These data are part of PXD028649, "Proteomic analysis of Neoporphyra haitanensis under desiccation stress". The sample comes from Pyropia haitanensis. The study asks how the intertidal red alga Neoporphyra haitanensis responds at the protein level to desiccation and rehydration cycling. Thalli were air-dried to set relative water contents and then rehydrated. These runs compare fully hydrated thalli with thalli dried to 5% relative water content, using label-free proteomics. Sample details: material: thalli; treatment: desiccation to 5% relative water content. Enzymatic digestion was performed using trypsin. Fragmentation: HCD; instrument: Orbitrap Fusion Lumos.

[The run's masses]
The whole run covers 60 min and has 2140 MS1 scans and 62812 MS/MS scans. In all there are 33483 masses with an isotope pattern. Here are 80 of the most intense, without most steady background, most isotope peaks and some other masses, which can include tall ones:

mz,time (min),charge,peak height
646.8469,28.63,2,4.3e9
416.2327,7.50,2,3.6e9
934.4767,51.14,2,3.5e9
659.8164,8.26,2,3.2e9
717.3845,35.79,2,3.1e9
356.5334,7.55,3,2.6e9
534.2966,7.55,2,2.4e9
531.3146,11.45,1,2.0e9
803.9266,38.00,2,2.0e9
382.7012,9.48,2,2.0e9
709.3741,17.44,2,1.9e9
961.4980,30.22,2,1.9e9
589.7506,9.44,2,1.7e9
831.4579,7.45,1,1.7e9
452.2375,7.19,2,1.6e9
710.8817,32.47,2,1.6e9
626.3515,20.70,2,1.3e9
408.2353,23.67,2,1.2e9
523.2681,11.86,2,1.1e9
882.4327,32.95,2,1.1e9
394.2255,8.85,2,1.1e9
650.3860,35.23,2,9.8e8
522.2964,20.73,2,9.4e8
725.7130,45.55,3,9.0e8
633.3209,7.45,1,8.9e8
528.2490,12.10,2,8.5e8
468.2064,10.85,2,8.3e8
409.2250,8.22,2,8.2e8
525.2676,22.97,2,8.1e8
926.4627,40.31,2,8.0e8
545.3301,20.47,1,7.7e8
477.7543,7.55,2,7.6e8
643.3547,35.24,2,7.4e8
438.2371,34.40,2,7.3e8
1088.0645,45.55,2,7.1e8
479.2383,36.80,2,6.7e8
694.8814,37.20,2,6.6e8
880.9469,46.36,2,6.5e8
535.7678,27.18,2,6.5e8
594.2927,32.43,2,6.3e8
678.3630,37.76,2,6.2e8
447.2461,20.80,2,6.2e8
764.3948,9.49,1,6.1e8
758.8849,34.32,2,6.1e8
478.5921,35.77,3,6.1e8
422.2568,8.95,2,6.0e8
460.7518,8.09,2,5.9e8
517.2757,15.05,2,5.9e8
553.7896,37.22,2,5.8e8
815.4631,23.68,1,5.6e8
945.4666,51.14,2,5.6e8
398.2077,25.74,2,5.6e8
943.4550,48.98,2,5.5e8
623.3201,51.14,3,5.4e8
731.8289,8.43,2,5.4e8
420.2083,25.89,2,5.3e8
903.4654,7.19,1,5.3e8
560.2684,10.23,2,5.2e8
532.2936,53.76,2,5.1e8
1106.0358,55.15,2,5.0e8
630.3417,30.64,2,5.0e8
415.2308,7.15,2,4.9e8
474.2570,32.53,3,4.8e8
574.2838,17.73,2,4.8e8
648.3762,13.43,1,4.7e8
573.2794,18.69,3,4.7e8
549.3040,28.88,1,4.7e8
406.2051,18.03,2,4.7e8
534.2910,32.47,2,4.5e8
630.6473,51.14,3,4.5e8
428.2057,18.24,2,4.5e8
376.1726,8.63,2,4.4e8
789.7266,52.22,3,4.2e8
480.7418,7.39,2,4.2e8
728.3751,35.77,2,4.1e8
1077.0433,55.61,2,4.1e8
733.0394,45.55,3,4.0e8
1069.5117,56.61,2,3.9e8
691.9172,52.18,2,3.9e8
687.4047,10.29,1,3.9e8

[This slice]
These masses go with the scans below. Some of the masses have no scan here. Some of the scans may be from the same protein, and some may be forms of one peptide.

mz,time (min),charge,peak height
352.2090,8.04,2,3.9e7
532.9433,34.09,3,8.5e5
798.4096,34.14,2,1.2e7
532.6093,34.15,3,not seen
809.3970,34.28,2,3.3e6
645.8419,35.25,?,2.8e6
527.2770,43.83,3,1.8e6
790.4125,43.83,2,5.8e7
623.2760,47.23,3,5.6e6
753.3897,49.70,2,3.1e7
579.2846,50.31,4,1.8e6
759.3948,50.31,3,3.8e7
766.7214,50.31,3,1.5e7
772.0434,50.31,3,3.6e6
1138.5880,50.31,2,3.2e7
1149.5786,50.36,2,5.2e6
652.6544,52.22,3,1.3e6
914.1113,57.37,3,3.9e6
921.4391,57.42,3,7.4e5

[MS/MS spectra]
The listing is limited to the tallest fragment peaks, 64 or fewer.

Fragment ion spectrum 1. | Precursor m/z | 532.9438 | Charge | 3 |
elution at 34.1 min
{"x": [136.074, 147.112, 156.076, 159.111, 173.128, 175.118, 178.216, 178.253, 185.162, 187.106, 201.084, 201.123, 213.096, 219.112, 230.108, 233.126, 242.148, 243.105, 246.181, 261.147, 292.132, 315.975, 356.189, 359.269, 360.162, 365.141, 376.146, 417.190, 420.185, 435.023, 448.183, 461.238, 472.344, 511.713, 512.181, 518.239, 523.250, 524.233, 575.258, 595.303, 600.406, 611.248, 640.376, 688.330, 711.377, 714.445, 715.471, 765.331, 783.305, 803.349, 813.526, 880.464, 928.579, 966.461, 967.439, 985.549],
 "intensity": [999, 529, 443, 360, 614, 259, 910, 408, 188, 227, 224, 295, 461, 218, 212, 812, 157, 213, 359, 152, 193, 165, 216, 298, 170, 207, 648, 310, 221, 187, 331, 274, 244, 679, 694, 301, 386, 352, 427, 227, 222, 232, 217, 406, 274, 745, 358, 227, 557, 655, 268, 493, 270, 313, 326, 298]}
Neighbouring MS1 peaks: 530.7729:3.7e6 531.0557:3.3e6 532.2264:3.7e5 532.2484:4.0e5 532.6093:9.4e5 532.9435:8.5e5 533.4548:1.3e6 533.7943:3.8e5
Leading candidate: YSGGM[+15.9949]VGDVNQILVK isolated at M+1
Confidence in the match: very strong
Close rivals: none close
From: Uncharacterized protein (I4F81_012594, A0ACC3CJY5, Pyropia yezoensis)
Assignments: {"Imm-Y": 136.074, "y1": 147.112, "y2": 246.181, "internal-NQI": 356.189, "y3": 359.269, "b4": 365.141, "b5-CH4SO": 448.183, "y4": 472.344, "b5": 512.181, "y5": 600.406, "b6": 611.248, "y6": 714.445, "b8": 783.305, "y7": 813.526, "y9": 985.549}

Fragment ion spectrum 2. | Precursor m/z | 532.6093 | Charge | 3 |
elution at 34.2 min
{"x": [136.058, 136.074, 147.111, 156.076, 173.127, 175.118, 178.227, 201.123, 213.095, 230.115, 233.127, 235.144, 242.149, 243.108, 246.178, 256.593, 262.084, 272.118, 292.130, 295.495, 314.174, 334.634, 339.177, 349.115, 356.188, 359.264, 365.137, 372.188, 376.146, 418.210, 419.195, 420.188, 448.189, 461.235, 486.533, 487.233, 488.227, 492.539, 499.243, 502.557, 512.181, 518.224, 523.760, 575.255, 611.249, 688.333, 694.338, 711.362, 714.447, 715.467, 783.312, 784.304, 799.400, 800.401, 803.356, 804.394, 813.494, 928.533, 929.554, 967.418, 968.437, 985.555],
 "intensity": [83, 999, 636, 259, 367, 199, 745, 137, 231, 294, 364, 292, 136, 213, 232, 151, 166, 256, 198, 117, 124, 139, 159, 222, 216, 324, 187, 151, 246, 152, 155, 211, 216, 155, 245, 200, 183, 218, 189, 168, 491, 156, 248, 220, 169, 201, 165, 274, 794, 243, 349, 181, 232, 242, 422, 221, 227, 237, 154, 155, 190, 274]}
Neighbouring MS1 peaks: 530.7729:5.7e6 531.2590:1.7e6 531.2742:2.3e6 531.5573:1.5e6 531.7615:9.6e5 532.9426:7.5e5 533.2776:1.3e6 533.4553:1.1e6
Leading candidate: YSGGM[+15.9949]VGDVNQILVK
Confidence in the match: very strong
Close rivals: none close
From: Uncharacterized protein (I4F81_012594, A0ACC3CJY5, Pyropia yezoensis)
Assignments: {"Imm-Y": 136.074, "y1": 147.111, "y2": 246.178, "internal-GGM[+15.9949]": 262.084, "internal-SGGM[+15.9949]": 349.115, "internal-NQI": 356.188, "y3": 359.264, "b4": 365.137, "b5": 512.181, "b6": 611.249, "y6": 714.447, "b8": 783.312, "y8": 928.533, "y9": 985.555}

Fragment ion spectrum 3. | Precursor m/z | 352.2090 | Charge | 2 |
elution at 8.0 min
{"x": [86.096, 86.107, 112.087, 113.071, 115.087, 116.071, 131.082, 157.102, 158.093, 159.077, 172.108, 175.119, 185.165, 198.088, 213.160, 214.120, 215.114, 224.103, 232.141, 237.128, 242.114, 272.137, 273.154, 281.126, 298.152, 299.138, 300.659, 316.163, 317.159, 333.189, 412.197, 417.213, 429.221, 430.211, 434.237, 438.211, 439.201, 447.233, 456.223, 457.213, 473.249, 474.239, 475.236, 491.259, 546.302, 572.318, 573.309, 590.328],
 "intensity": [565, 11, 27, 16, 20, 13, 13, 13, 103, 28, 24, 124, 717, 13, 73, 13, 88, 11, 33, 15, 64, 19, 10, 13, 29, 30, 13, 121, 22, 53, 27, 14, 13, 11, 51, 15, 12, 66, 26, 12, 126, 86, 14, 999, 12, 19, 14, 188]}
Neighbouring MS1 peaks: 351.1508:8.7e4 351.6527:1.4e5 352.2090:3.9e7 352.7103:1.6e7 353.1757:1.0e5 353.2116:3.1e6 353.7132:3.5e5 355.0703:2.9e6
Leading candidate: LVGTTGR
Confidence in the match: very strong
Close rivals: none close
From: Uncharacterized protein (I4F81_012594, A0ACC3CJY5, Pyropia yezoensis)
Assignments: {"Imm-L/I": 86.096, "Imm-R-NH3": 112.087, "internal-GT-CO": 131.082, "y1-NH3": 158.093, "internal-GT": 159.077, "y1": 175.119, "a2": 185.165, "b2": 213.160, "y2-NH3": 215.114, "y2": 232.141, "y5-H2O 2+": 237.128, "y3-NH3": 316.163, "y3": 333.189, "y4-NH3": 417.213, "y4": 434.237, "y5-H2O": 473.249, "y5": 491.259, "y6-H2O": 572.318, "y6": 590.328}

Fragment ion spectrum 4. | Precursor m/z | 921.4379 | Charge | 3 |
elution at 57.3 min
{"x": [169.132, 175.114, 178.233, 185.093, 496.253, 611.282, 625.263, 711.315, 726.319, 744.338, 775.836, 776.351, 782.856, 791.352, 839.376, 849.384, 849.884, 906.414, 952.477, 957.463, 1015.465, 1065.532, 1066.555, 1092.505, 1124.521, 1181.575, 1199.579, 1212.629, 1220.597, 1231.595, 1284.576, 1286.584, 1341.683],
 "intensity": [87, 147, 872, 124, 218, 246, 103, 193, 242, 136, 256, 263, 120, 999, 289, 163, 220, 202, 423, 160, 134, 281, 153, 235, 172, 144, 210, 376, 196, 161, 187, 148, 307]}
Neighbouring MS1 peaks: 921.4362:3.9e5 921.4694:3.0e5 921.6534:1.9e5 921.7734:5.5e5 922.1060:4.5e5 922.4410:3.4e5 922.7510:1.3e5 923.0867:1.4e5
Leading candidate: TTVTLAM[+15.9949]DGVEGAHEFLLIDDFSSR and a sodium ion in place of a proton (+21.982 Da), position not fixed by the fragments
Confidence in the match: weak
Close rivals: none close
From: Uncharacterized protein (I4F81_012594, A0ACC3CJY5, Pyropia yezoensis), if the peptide is right
Assignments: {"b2-H2O": 185.093, "y4": 496.253, "y5": 611.282, "b14 2+": 711.315, "y6": 726.319, "b15 2+": 775.836, "y7": 839.376, "b16 2+": 849.384, "b16 2+ iso1": 849.884, "b9": 906.414, "y8": 952.477, "y17 2+": 957.463, "y10": 1212.629, "b13": 1284.576, "y11": 1341.683}

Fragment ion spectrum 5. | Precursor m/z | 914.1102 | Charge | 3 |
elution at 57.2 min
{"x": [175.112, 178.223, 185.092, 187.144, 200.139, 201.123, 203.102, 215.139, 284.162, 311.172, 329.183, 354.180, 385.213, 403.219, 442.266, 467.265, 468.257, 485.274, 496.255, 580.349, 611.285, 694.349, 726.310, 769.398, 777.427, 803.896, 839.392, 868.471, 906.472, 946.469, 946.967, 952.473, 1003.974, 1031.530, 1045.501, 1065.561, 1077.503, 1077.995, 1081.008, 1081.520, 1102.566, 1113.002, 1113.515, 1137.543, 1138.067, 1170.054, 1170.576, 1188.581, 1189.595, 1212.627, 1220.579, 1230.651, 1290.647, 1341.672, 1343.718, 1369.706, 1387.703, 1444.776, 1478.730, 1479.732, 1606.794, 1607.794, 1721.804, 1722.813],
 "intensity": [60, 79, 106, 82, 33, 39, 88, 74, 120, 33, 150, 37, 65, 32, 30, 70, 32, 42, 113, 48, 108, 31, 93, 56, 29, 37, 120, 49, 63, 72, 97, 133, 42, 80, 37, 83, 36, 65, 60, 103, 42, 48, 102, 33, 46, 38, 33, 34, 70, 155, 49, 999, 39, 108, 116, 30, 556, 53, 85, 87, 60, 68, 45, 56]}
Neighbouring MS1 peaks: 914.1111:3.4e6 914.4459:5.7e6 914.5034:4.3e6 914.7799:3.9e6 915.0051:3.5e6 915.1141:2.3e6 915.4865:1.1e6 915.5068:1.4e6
Leading candidate: TTVTLAM[+15.9949]DGVEGAHEFLLIDDFSSR
Confidence in the match: very strong
Close rivals: none close
From: Uncharacterized protein (I4F81_012594, A0ACC3CJY5, Pyropia yezoensis)
Assignments: {"b2-H2O": 185.092, "b2": 203.102, "b3-H2O": 284.162, "b4-H2O": 385.213, "b4": 403.219, "y4": 496.255, "y5": 611.285, "y6": 726.310, "y14 2+": 803.896, "y7": 839.392, "y17 2+": 946.469, "y17 2+ iso1": 946.967, "y8": 952.473, "y18 2+": 1003.974, "y19-CH4SO 2+": 1045.501, "y9": 1065.561, "y19 2+": 1077.503, "y19 2+ iso1": 1077.995, "y20 2+": 1113.002, "y10": 1212.627, "y11": 1341.672, "y12": 1478.730, "y12 iso1": 1479.732, "y14": 1606.794, "y14 iso1": 1607.794}
Probable co-eluting peptide: TLNLPTSAYVASFAFAR (2+, m/z 914.99): b2 215.139, b3 329.183, b4 442.266, y7 769.398, y8 868.471, y9 1031.530, y10 1102.566, y12 1290.647, y13 1387.703

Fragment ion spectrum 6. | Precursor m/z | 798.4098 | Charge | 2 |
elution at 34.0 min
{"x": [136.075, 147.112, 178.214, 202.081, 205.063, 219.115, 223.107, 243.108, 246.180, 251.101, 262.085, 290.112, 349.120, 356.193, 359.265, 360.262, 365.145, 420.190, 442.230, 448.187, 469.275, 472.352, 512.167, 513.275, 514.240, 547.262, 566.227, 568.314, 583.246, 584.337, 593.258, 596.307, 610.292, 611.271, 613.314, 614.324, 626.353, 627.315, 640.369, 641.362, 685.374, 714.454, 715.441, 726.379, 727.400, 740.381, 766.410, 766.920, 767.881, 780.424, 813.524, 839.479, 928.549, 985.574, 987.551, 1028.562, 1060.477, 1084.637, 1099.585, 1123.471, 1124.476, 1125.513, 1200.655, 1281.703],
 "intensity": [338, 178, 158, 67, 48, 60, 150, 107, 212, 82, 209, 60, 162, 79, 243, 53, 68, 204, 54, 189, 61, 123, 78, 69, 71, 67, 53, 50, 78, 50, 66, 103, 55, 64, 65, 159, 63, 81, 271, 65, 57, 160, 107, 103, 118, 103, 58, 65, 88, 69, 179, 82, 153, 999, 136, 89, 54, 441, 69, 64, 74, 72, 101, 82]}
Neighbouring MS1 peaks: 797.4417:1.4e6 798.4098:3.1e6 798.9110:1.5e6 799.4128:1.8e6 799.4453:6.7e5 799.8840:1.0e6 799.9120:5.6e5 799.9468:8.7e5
Same neutral mass as scan 2, in a different charge state and at about the same time. The peaks in common include scan 2's b4, y1, y2, y3, y6, y8 and y9.
Leading candidate: YSGGM[+15.9949]VGDVNQILVK
Confidence in the match: very strong
Close rivals: none close
From: Uncharacterized protein (I4F81_012594, A0ACC3CJY5, Pyropia yezoensis)
Assignments: {"Imm-Y": 136.075, "y1": 147.112, "internal-SGG": 202.081, "internal-GM[+15.9949]": 205.063, "a2": 223.107, "internal-NQ": 243.108, "y2": 246.180, "b2": 251.101, "internal-GGM[+15.9949]": 262.085, "b3-H2O": 290.112, "internal-SGGM[+15.9949]": 349.120, "internal-NQI": 356.193, "y3": 359.265, "b4": 365.145, "b5-CH4SO": 448.187, "internal-NQIL": 469.275, "y4": 472.352, "y6": 714.454, "p-CH4SO 2+": 766.410, "y7": 813.524, "y8": 928.549, "y9": 985.574, "b11-CH4SO": 1060.477, "y10": 1084.637, "b11": 1124.476}

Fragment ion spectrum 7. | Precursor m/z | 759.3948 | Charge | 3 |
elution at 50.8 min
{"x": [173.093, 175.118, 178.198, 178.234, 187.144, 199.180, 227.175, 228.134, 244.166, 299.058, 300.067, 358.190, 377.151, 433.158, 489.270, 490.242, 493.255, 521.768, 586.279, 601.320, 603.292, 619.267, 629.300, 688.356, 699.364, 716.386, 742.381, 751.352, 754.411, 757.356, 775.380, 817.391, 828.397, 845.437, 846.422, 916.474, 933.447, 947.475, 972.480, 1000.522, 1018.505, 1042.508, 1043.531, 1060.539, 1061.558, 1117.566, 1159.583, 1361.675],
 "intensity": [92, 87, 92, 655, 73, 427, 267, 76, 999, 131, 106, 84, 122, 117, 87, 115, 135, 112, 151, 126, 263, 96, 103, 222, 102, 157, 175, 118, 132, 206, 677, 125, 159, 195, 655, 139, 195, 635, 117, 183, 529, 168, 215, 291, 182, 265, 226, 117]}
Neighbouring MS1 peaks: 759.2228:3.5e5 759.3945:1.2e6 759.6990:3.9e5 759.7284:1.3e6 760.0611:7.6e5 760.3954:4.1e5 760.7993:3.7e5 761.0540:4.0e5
Leading candidate: IIFDNLEASGVVATASSEEVPK
Confidence in the match: very strong
Close rivals: none close
From: Uncharacterized protein (I4F81_012594, A0ACC3CJY5, Pyropia yezoensis)
Assignments: {"internal-AT": 173.093, "a2": 199.180, "b2": 227.175, "internal-NL": 228.134, "y2": 244.166, "internal-SSEE": 433.158, "b4": 489.270, "b5-NH3": 586.279, "y5": 601.320, "y6": 688.356, "b6-NH3": 699.364, "b6": 716.386, "y7": 775.380, "b7-NH3": 828.397, "b7": 845.437, "y8": 846.422, "b8": 916.474, "y9": 947.475, "y10": 1018.505, "b10-H2O": 1042.508, "b10": 1060.539, "y11": 1117.566, "b11": 1159.583}

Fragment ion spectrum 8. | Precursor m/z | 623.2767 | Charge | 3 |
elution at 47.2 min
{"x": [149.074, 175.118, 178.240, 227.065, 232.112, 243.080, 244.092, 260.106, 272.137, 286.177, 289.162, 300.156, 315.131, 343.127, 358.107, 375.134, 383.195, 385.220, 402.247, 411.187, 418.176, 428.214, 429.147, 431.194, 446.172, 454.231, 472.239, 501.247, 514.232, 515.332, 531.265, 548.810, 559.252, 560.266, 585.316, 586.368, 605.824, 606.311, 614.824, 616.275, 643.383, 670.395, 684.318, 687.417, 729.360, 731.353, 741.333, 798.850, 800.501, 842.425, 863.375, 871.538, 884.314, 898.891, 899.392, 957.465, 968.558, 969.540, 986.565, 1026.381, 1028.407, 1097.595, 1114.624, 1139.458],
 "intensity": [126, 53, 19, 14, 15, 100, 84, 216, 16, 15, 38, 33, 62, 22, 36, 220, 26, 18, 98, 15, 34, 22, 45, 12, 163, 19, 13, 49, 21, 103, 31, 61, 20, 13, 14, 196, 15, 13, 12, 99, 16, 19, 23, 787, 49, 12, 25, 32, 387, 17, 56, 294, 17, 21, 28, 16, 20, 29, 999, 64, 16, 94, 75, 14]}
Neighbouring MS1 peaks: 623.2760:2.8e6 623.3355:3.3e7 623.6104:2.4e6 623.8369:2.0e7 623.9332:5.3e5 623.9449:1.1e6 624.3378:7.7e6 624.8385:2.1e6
Leading candidate: no reliable match

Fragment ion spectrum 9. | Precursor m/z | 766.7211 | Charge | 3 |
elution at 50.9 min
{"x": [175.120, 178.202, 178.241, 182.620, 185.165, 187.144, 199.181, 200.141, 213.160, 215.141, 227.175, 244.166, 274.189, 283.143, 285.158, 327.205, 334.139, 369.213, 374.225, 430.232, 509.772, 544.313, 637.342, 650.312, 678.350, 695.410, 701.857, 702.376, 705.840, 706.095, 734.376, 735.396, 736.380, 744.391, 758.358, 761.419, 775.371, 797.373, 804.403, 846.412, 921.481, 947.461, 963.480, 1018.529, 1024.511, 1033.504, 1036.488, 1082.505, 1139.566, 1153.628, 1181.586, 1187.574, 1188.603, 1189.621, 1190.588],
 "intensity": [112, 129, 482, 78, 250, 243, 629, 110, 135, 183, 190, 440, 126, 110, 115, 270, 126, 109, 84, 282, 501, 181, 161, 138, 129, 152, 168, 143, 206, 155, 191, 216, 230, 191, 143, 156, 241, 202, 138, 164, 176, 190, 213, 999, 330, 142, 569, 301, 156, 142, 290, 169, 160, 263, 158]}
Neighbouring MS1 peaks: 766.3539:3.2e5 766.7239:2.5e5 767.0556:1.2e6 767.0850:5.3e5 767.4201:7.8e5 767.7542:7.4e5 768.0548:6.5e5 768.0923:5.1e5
Leading candidate: IIFDNLEASGVVATASSEEVPK with a sodium ion in place of a proton (+21.982 Da) (unlocalised)
Confidence in the match: weak
Close rivals: none close
From: Uncharacterized protein (I4F81_012594, A0ACC3CJY5, Pyropia yezoensis), if the peptide is right
Assignments: {"a2": 199.181, "b2": 227.175, "y2": 244.166, "y13 2+": 637.342, "y7-NH3": 758.358, "y7": 775.371, "y8": 846.412, "y9": 947.461, "y20 2+": 1036.488, "b10": 1082.505, "b11": 1181.586}

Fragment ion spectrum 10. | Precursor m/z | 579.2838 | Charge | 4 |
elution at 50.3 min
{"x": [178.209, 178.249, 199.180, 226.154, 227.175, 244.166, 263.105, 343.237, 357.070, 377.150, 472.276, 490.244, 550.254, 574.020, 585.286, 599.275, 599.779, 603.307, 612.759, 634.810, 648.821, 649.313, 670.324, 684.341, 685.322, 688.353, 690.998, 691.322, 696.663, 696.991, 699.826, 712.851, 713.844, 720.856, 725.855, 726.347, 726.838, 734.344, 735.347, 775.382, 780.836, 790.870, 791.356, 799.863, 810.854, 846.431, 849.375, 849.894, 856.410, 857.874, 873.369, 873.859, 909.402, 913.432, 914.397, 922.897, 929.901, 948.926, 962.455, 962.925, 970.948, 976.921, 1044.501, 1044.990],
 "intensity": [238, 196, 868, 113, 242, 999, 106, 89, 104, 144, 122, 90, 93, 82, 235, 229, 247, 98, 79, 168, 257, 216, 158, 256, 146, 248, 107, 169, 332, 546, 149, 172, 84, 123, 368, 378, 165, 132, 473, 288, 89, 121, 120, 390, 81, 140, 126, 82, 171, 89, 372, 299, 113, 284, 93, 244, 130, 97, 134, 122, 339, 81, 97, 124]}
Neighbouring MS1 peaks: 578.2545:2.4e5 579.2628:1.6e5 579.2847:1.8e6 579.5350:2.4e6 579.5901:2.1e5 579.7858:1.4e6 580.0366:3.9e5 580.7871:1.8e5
Leading candidate: unassigned

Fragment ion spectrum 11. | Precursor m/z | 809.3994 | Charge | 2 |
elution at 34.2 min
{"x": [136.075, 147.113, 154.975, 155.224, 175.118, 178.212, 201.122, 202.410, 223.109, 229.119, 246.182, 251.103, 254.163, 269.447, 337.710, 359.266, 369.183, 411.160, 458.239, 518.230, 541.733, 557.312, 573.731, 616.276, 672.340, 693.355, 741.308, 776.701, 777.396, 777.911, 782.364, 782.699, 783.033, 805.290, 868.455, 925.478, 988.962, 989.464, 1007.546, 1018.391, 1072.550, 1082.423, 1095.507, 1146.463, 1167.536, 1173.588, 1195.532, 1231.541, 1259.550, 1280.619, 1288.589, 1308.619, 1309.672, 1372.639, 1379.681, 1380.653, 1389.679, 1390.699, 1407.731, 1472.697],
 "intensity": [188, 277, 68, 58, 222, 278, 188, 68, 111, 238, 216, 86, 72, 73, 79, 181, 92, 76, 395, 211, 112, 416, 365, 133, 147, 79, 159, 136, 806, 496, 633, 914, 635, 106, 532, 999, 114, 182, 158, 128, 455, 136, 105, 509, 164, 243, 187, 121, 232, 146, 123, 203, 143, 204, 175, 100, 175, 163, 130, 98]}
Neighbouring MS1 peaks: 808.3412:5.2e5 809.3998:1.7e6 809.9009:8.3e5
Compared with scan 2, this peptide measures about 21.98 Da heavier. The peaks in common include scan 2's y1, y2 and y3. Moved by the same mass: that scan's b8 to 805.290, y9 to 1007.546.
Leading candidate: YSGGM[+15.9949]VGDVNQILVK with a sodium ion in place of a proton (+21.982 Da) (unlocalised)
Confidence in the match: strong
Close rivals: none close
From: Uncharacterized protein (I4F81_012594, A0ACC3CJY5, Pyropia yezoensis)
Assignments: {"Imm-Y": 136.075, "y1": 147.113, "a2": 223.109, "y2": 246.182, "b2": 251.103, "y3": 359.266, "p-CH4SO 2+": 777.396, "b8": 805.290, "y9": 1007.546, "b10": 1018.391, "b11": 1146.463, "b12-CH4SO": 1195.532, "a12": 1231.541, "b12": 1259.550, "b13-CH4SO": 1308.619, "b13": 1372.639}

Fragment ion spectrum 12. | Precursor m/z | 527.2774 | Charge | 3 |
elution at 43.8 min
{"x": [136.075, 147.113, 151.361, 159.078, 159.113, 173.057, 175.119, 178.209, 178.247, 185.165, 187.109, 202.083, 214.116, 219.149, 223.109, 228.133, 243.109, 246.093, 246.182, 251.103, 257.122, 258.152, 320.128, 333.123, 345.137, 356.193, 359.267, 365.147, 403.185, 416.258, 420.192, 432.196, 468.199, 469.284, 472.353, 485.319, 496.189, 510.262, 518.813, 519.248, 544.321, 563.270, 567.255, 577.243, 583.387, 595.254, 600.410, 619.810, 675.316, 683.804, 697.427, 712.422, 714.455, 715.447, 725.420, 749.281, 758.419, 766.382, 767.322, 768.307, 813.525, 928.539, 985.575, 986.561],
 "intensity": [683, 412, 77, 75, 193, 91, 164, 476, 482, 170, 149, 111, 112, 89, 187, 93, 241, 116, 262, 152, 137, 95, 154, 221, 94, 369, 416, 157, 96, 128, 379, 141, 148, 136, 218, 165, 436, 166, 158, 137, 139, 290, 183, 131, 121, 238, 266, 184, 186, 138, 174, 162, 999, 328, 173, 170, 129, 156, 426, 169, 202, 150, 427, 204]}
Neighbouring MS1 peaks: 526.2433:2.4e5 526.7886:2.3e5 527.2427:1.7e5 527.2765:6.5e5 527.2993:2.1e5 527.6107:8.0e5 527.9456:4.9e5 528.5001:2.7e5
Relative to scan 6, the neutral mass is about 15.99 Da lighter. Shared peaks include that scan's y1, y2, y3, y4, y6, y7, y8 and y9.
Leading candidate: YSGGMVGDVNQILVK
Confidence in the match: very strong
Close rivals: none close
From: Uncharacterized protein (I4F81_012594, A0ACC3CJY5, Pyropia yezoensis)
Assignments: {"Imm-Y": 136.075, "y1": 147.113, "internal-GD": 173.057, "internal-SGG": 202.083, "a2": 223.109, "internal-NQ": 243.109, "internal-GGM": 246.093, "y2": 246.182, "b2": 251.103, "internal-SGGM": 333.123, "internal-NQI": 356.193, "y3": 359.267, "b4": 365.147, "y4": 472.353, "b5": 496.189, "b6-H2O": 577.243, "y5-NH3": 583.387, "b6": 595.254, "y5": 600.410, "y6-NH3": 697.427, "y6": 714.455, "y7": 813.525, "y8": 928.539, "y9": 985.575}

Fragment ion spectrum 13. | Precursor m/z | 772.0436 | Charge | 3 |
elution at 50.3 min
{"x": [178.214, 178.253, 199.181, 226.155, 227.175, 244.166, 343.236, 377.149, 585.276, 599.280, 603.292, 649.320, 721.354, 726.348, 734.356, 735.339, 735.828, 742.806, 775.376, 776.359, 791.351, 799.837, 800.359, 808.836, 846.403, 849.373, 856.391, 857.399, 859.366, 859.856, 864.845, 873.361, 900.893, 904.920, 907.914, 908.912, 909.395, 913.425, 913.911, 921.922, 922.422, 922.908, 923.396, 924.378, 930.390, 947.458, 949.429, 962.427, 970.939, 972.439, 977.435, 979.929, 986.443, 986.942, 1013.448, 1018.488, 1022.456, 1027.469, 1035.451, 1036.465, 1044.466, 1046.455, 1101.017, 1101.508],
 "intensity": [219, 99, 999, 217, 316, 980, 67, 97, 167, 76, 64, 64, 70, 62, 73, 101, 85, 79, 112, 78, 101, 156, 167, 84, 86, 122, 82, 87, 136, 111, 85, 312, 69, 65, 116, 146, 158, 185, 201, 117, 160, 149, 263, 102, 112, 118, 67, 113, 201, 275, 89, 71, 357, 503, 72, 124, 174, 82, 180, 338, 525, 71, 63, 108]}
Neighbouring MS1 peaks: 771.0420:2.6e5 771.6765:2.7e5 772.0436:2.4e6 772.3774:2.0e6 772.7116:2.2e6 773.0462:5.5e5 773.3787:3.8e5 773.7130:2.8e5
Leading candidate: IIFDNLEASGVVATASSEEVPK with a calcium ion in place of two protons (+37.947 Da) (unlocalised)
Confidence in the match: weak
Close rivals: none close
From: Uncharacterized protein (I4F81_012594, A0ACC3CJY5, Pyropia yezoensis), if the peptide is right
Assignments: {"a2": 199.181, "y2-H2O": 226.155, "b2": 227.175, "y2": 244.166, "y3": 343.236, "y7": 775.376, "y16-NH3 2+": 791.351, "y17 2+": 856.391, "y18-NH3 2+": 904.920, "y18 2+": 913.425, "y9": 947.458, "y19-NH3 2+": 962.427, "y19 2+": 970.939, "y10": 1018.488, "y20-H2O 2+": 1035.451, "y20 2+": 1044.466, "y21 2+": 1101.017}

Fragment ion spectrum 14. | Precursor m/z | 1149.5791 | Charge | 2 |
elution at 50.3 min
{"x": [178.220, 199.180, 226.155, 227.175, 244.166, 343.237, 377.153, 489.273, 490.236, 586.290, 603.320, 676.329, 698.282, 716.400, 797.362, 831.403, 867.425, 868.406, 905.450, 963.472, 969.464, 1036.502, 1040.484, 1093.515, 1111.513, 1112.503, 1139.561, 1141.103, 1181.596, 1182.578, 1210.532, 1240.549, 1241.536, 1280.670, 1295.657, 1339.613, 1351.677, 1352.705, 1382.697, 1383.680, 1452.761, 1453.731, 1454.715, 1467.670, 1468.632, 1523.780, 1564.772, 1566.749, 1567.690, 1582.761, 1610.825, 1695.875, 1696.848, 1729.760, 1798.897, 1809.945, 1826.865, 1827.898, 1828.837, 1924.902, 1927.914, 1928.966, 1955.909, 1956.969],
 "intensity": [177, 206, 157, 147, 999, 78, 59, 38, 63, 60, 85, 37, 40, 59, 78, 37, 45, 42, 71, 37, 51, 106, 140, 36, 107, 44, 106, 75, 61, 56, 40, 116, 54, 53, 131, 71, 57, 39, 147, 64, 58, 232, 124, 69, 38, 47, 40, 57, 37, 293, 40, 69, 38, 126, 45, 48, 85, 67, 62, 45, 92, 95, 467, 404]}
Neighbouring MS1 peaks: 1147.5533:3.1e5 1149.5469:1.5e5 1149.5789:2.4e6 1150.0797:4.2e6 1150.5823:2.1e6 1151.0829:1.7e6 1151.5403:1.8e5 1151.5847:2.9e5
Against scan 7, the neutral mass is about 21.98 Da heavier. The peaks in common include scan 7's b2, b4, b6 and y2. Shifted by that mass: that scan's y7 to 797.362, y8 to 868.406, y9 to 969.464, y10 to 1040.484, y11 to 1139.561.
Leading candidate: IIFDNLEASGVVATASSEEVPK and a sodium ion in place of a proton (+21.982 Da), position not fixed by the fragments
Confidence in the match: strong
Close rivals: none close
From: Uncharacterized protein (I4F81_012594, A0ACC3CJY5, Pyropia yezoensis)
Assignments: {"a2": 199.180, "y2-H2O": 226.155, "b2": 227.175, "y2": 244.166, "y3": 343.237, "b4": 489.273, "b5-NH3": 586.290, "b5": 603.320, "b6": 716.400, "y7": 797.362, "y8": 868.406, "y18 2+": 905.450, "y9": 969.464, "y20 2+": 1036.502, "y10": 1040.484, "y11": 1139.561, "y13": 1295.657, "y14": 1382.697, "y15": 1453.731, "y16-H2O": 1564.772, "y16": 1582.761, "a18": 1798.897, "b18": 1826.865, "y19": 1924.902, "b19": 1955.909}

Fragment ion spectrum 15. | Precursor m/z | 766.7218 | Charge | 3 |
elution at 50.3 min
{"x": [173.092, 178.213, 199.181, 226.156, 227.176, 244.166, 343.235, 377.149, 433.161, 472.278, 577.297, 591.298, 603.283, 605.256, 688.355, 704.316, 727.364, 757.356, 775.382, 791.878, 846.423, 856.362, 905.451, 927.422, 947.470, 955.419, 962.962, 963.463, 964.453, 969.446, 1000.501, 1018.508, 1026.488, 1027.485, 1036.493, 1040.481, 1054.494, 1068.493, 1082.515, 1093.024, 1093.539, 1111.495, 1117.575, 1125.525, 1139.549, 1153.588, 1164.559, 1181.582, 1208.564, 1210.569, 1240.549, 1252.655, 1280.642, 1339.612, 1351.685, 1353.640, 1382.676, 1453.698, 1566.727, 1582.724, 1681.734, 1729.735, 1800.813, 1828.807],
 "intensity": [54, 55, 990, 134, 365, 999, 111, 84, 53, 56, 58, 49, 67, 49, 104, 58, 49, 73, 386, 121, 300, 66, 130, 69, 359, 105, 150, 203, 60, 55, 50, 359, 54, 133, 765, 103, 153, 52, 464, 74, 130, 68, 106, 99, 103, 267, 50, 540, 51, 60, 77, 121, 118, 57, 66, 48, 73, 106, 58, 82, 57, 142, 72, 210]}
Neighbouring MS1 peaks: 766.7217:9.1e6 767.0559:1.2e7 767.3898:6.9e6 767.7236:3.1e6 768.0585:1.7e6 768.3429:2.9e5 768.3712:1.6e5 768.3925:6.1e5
Leading candidate: unassigned

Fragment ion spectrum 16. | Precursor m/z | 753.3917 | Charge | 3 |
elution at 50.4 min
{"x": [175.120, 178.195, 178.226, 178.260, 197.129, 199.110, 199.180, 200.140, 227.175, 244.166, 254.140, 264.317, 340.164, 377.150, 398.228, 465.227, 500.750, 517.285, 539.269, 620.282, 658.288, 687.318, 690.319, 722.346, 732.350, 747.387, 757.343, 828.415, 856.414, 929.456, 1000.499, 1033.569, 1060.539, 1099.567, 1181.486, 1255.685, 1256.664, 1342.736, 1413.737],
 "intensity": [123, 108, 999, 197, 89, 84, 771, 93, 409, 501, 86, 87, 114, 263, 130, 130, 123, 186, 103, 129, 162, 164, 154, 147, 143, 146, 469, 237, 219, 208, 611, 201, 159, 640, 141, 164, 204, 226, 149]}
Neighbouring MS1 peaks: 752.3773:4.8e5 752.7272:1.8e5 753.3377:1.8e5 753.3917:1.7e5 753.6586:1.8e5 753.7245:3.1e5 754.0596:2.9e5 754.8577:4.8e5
Leading candidate: IIFDNLEASGVVATAS[-18.0106]SEEVPK
Confidence in the match: very weak
Close rivals: IIFDNLEASGVVATASS[-18.0106]EEVPK [very weak]; IIFDNLEASGVVATASSE[-18.0106]EVPK [very weak]; IIFDNLEASGVVATASSEE[-18.0106]VPK [very weak]
These differ only in where the modification sits.
From: Uncharacterized protein (I4F81_012594, A0ACC3CJY5, Pyropia yezoensis), if the peptide is right
Assignments (best match): {"internal-VP": 197.129, "a2": 199.180, "b2": 227.175, "y2": 244.166, "internal-FDN": 377.150, "y9 2+": 465.227, "y10 2+": 500.750, "p-H2O 3+": 747.387, "y8": 828.415, "y9": 929.456, "y10": 1000.499, "b10": 1060.539, "y11": 1099.567, "y15": 1413.737}

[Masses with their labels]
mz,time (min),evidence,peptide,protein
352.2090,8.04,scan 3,LVGTTGR,Uncharacterized protein (A0ACC3CJY5)
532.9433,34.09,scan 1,YSGGM[+15.9949]VGDVNQILVK isolated at M+1,Uncharacterized protein (A0ACC3CJY5)
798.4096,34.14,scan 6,YSGGM[+15.9949]VGDVNQILVK,Uncharacterized protein (A0ACC3CJY5)
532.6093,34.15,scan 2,YSGGM[+15.9949]VGDVNQILVK,Uncharacterized protein (A0ACC3CJY5)
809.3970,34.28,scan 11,"YSGGM[+15.9949]VGDVNQILVK plus a sodium ion in place of a proton (+21.982 Da), site not determined",Uncharacterized protein (A0ACC3CJY5)
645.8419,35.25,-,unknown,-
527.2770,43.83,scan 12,YSGGMVGDVNQILVK,Uncharacterized protein (A0ACC3CJY5)
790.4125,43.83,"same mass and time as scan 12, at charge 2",YSGGMVGDVNQILVK,Uncharacterized protein (A0ACC3CJY5)
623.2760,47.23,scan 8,unknown,-
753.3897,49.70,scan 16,IIFDNLEASGVVATAS[-18.0106]SEEVPK (only a guess),"Uncharacterized protein (A0ACC3CJY5), if the peptide is right"
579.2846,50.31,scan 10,unknown,-
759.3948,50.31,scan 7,IIFDNLEASGVVATASSEEVPK,Uncharacterized protein (A0ACC3CJY5)
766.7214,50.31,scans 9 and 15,IIFDNLEASGVVATASSEEVPK with a sodium ion in place of a proton (+21.982 Da); the site is not settled (only a guess),"Uncharacterized protein (A0ACC3CJY5), if the peptide is right"
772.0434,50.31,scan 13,"IIFDNLEASGVVATASSEEVPK and a calcium ion in place of two protons (+37.947 Da), position not fixed by the fragments (only a guess)","Uncharacterized protein (A0ACC3CJY5), if the peptide is right"
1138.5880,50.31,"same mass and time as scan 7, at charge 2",IIFDNLEASGVVATASSEEVPK,Uncharacterized protein (A0ACC3CJY5)
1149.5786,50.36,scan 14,"IIFDNLEASGVVATASSEEVPK plus a sodium ion in place of a proton (+21.982 Da), site not determined",Uncharacterized protein (A0ACC3CJY5)
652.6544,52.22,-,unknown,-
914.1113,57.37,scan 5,TTVTLAM[+15.9949]DGVEGAHEFLLIDDFSSR,Uncharacterized protein (A0ACC3CJY5)
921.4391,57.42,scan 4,"TTVTLAM[+15.9949]DGVEGAHEFLLIDDFSSR, carrying a sodium ion in place of a proton (+21.982 Da) at an undetermined site (only a guess)","Uncharacterized protein (A0ACC3CJY5), if the peptide is right"

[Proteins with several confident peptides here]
- Scans 1, 2, 3, 5, 6, 7, 11, 12 and 14: 4 peptides of Uncharacterized protein (I4F81_012594, A0ACC3CJY5, Pyropia yezoensis). These scans cover residues 117-138, 179-185, 199-223 and 272-286 of its 373 residues. Scans 4, 9, 13 and 16 may belong here too.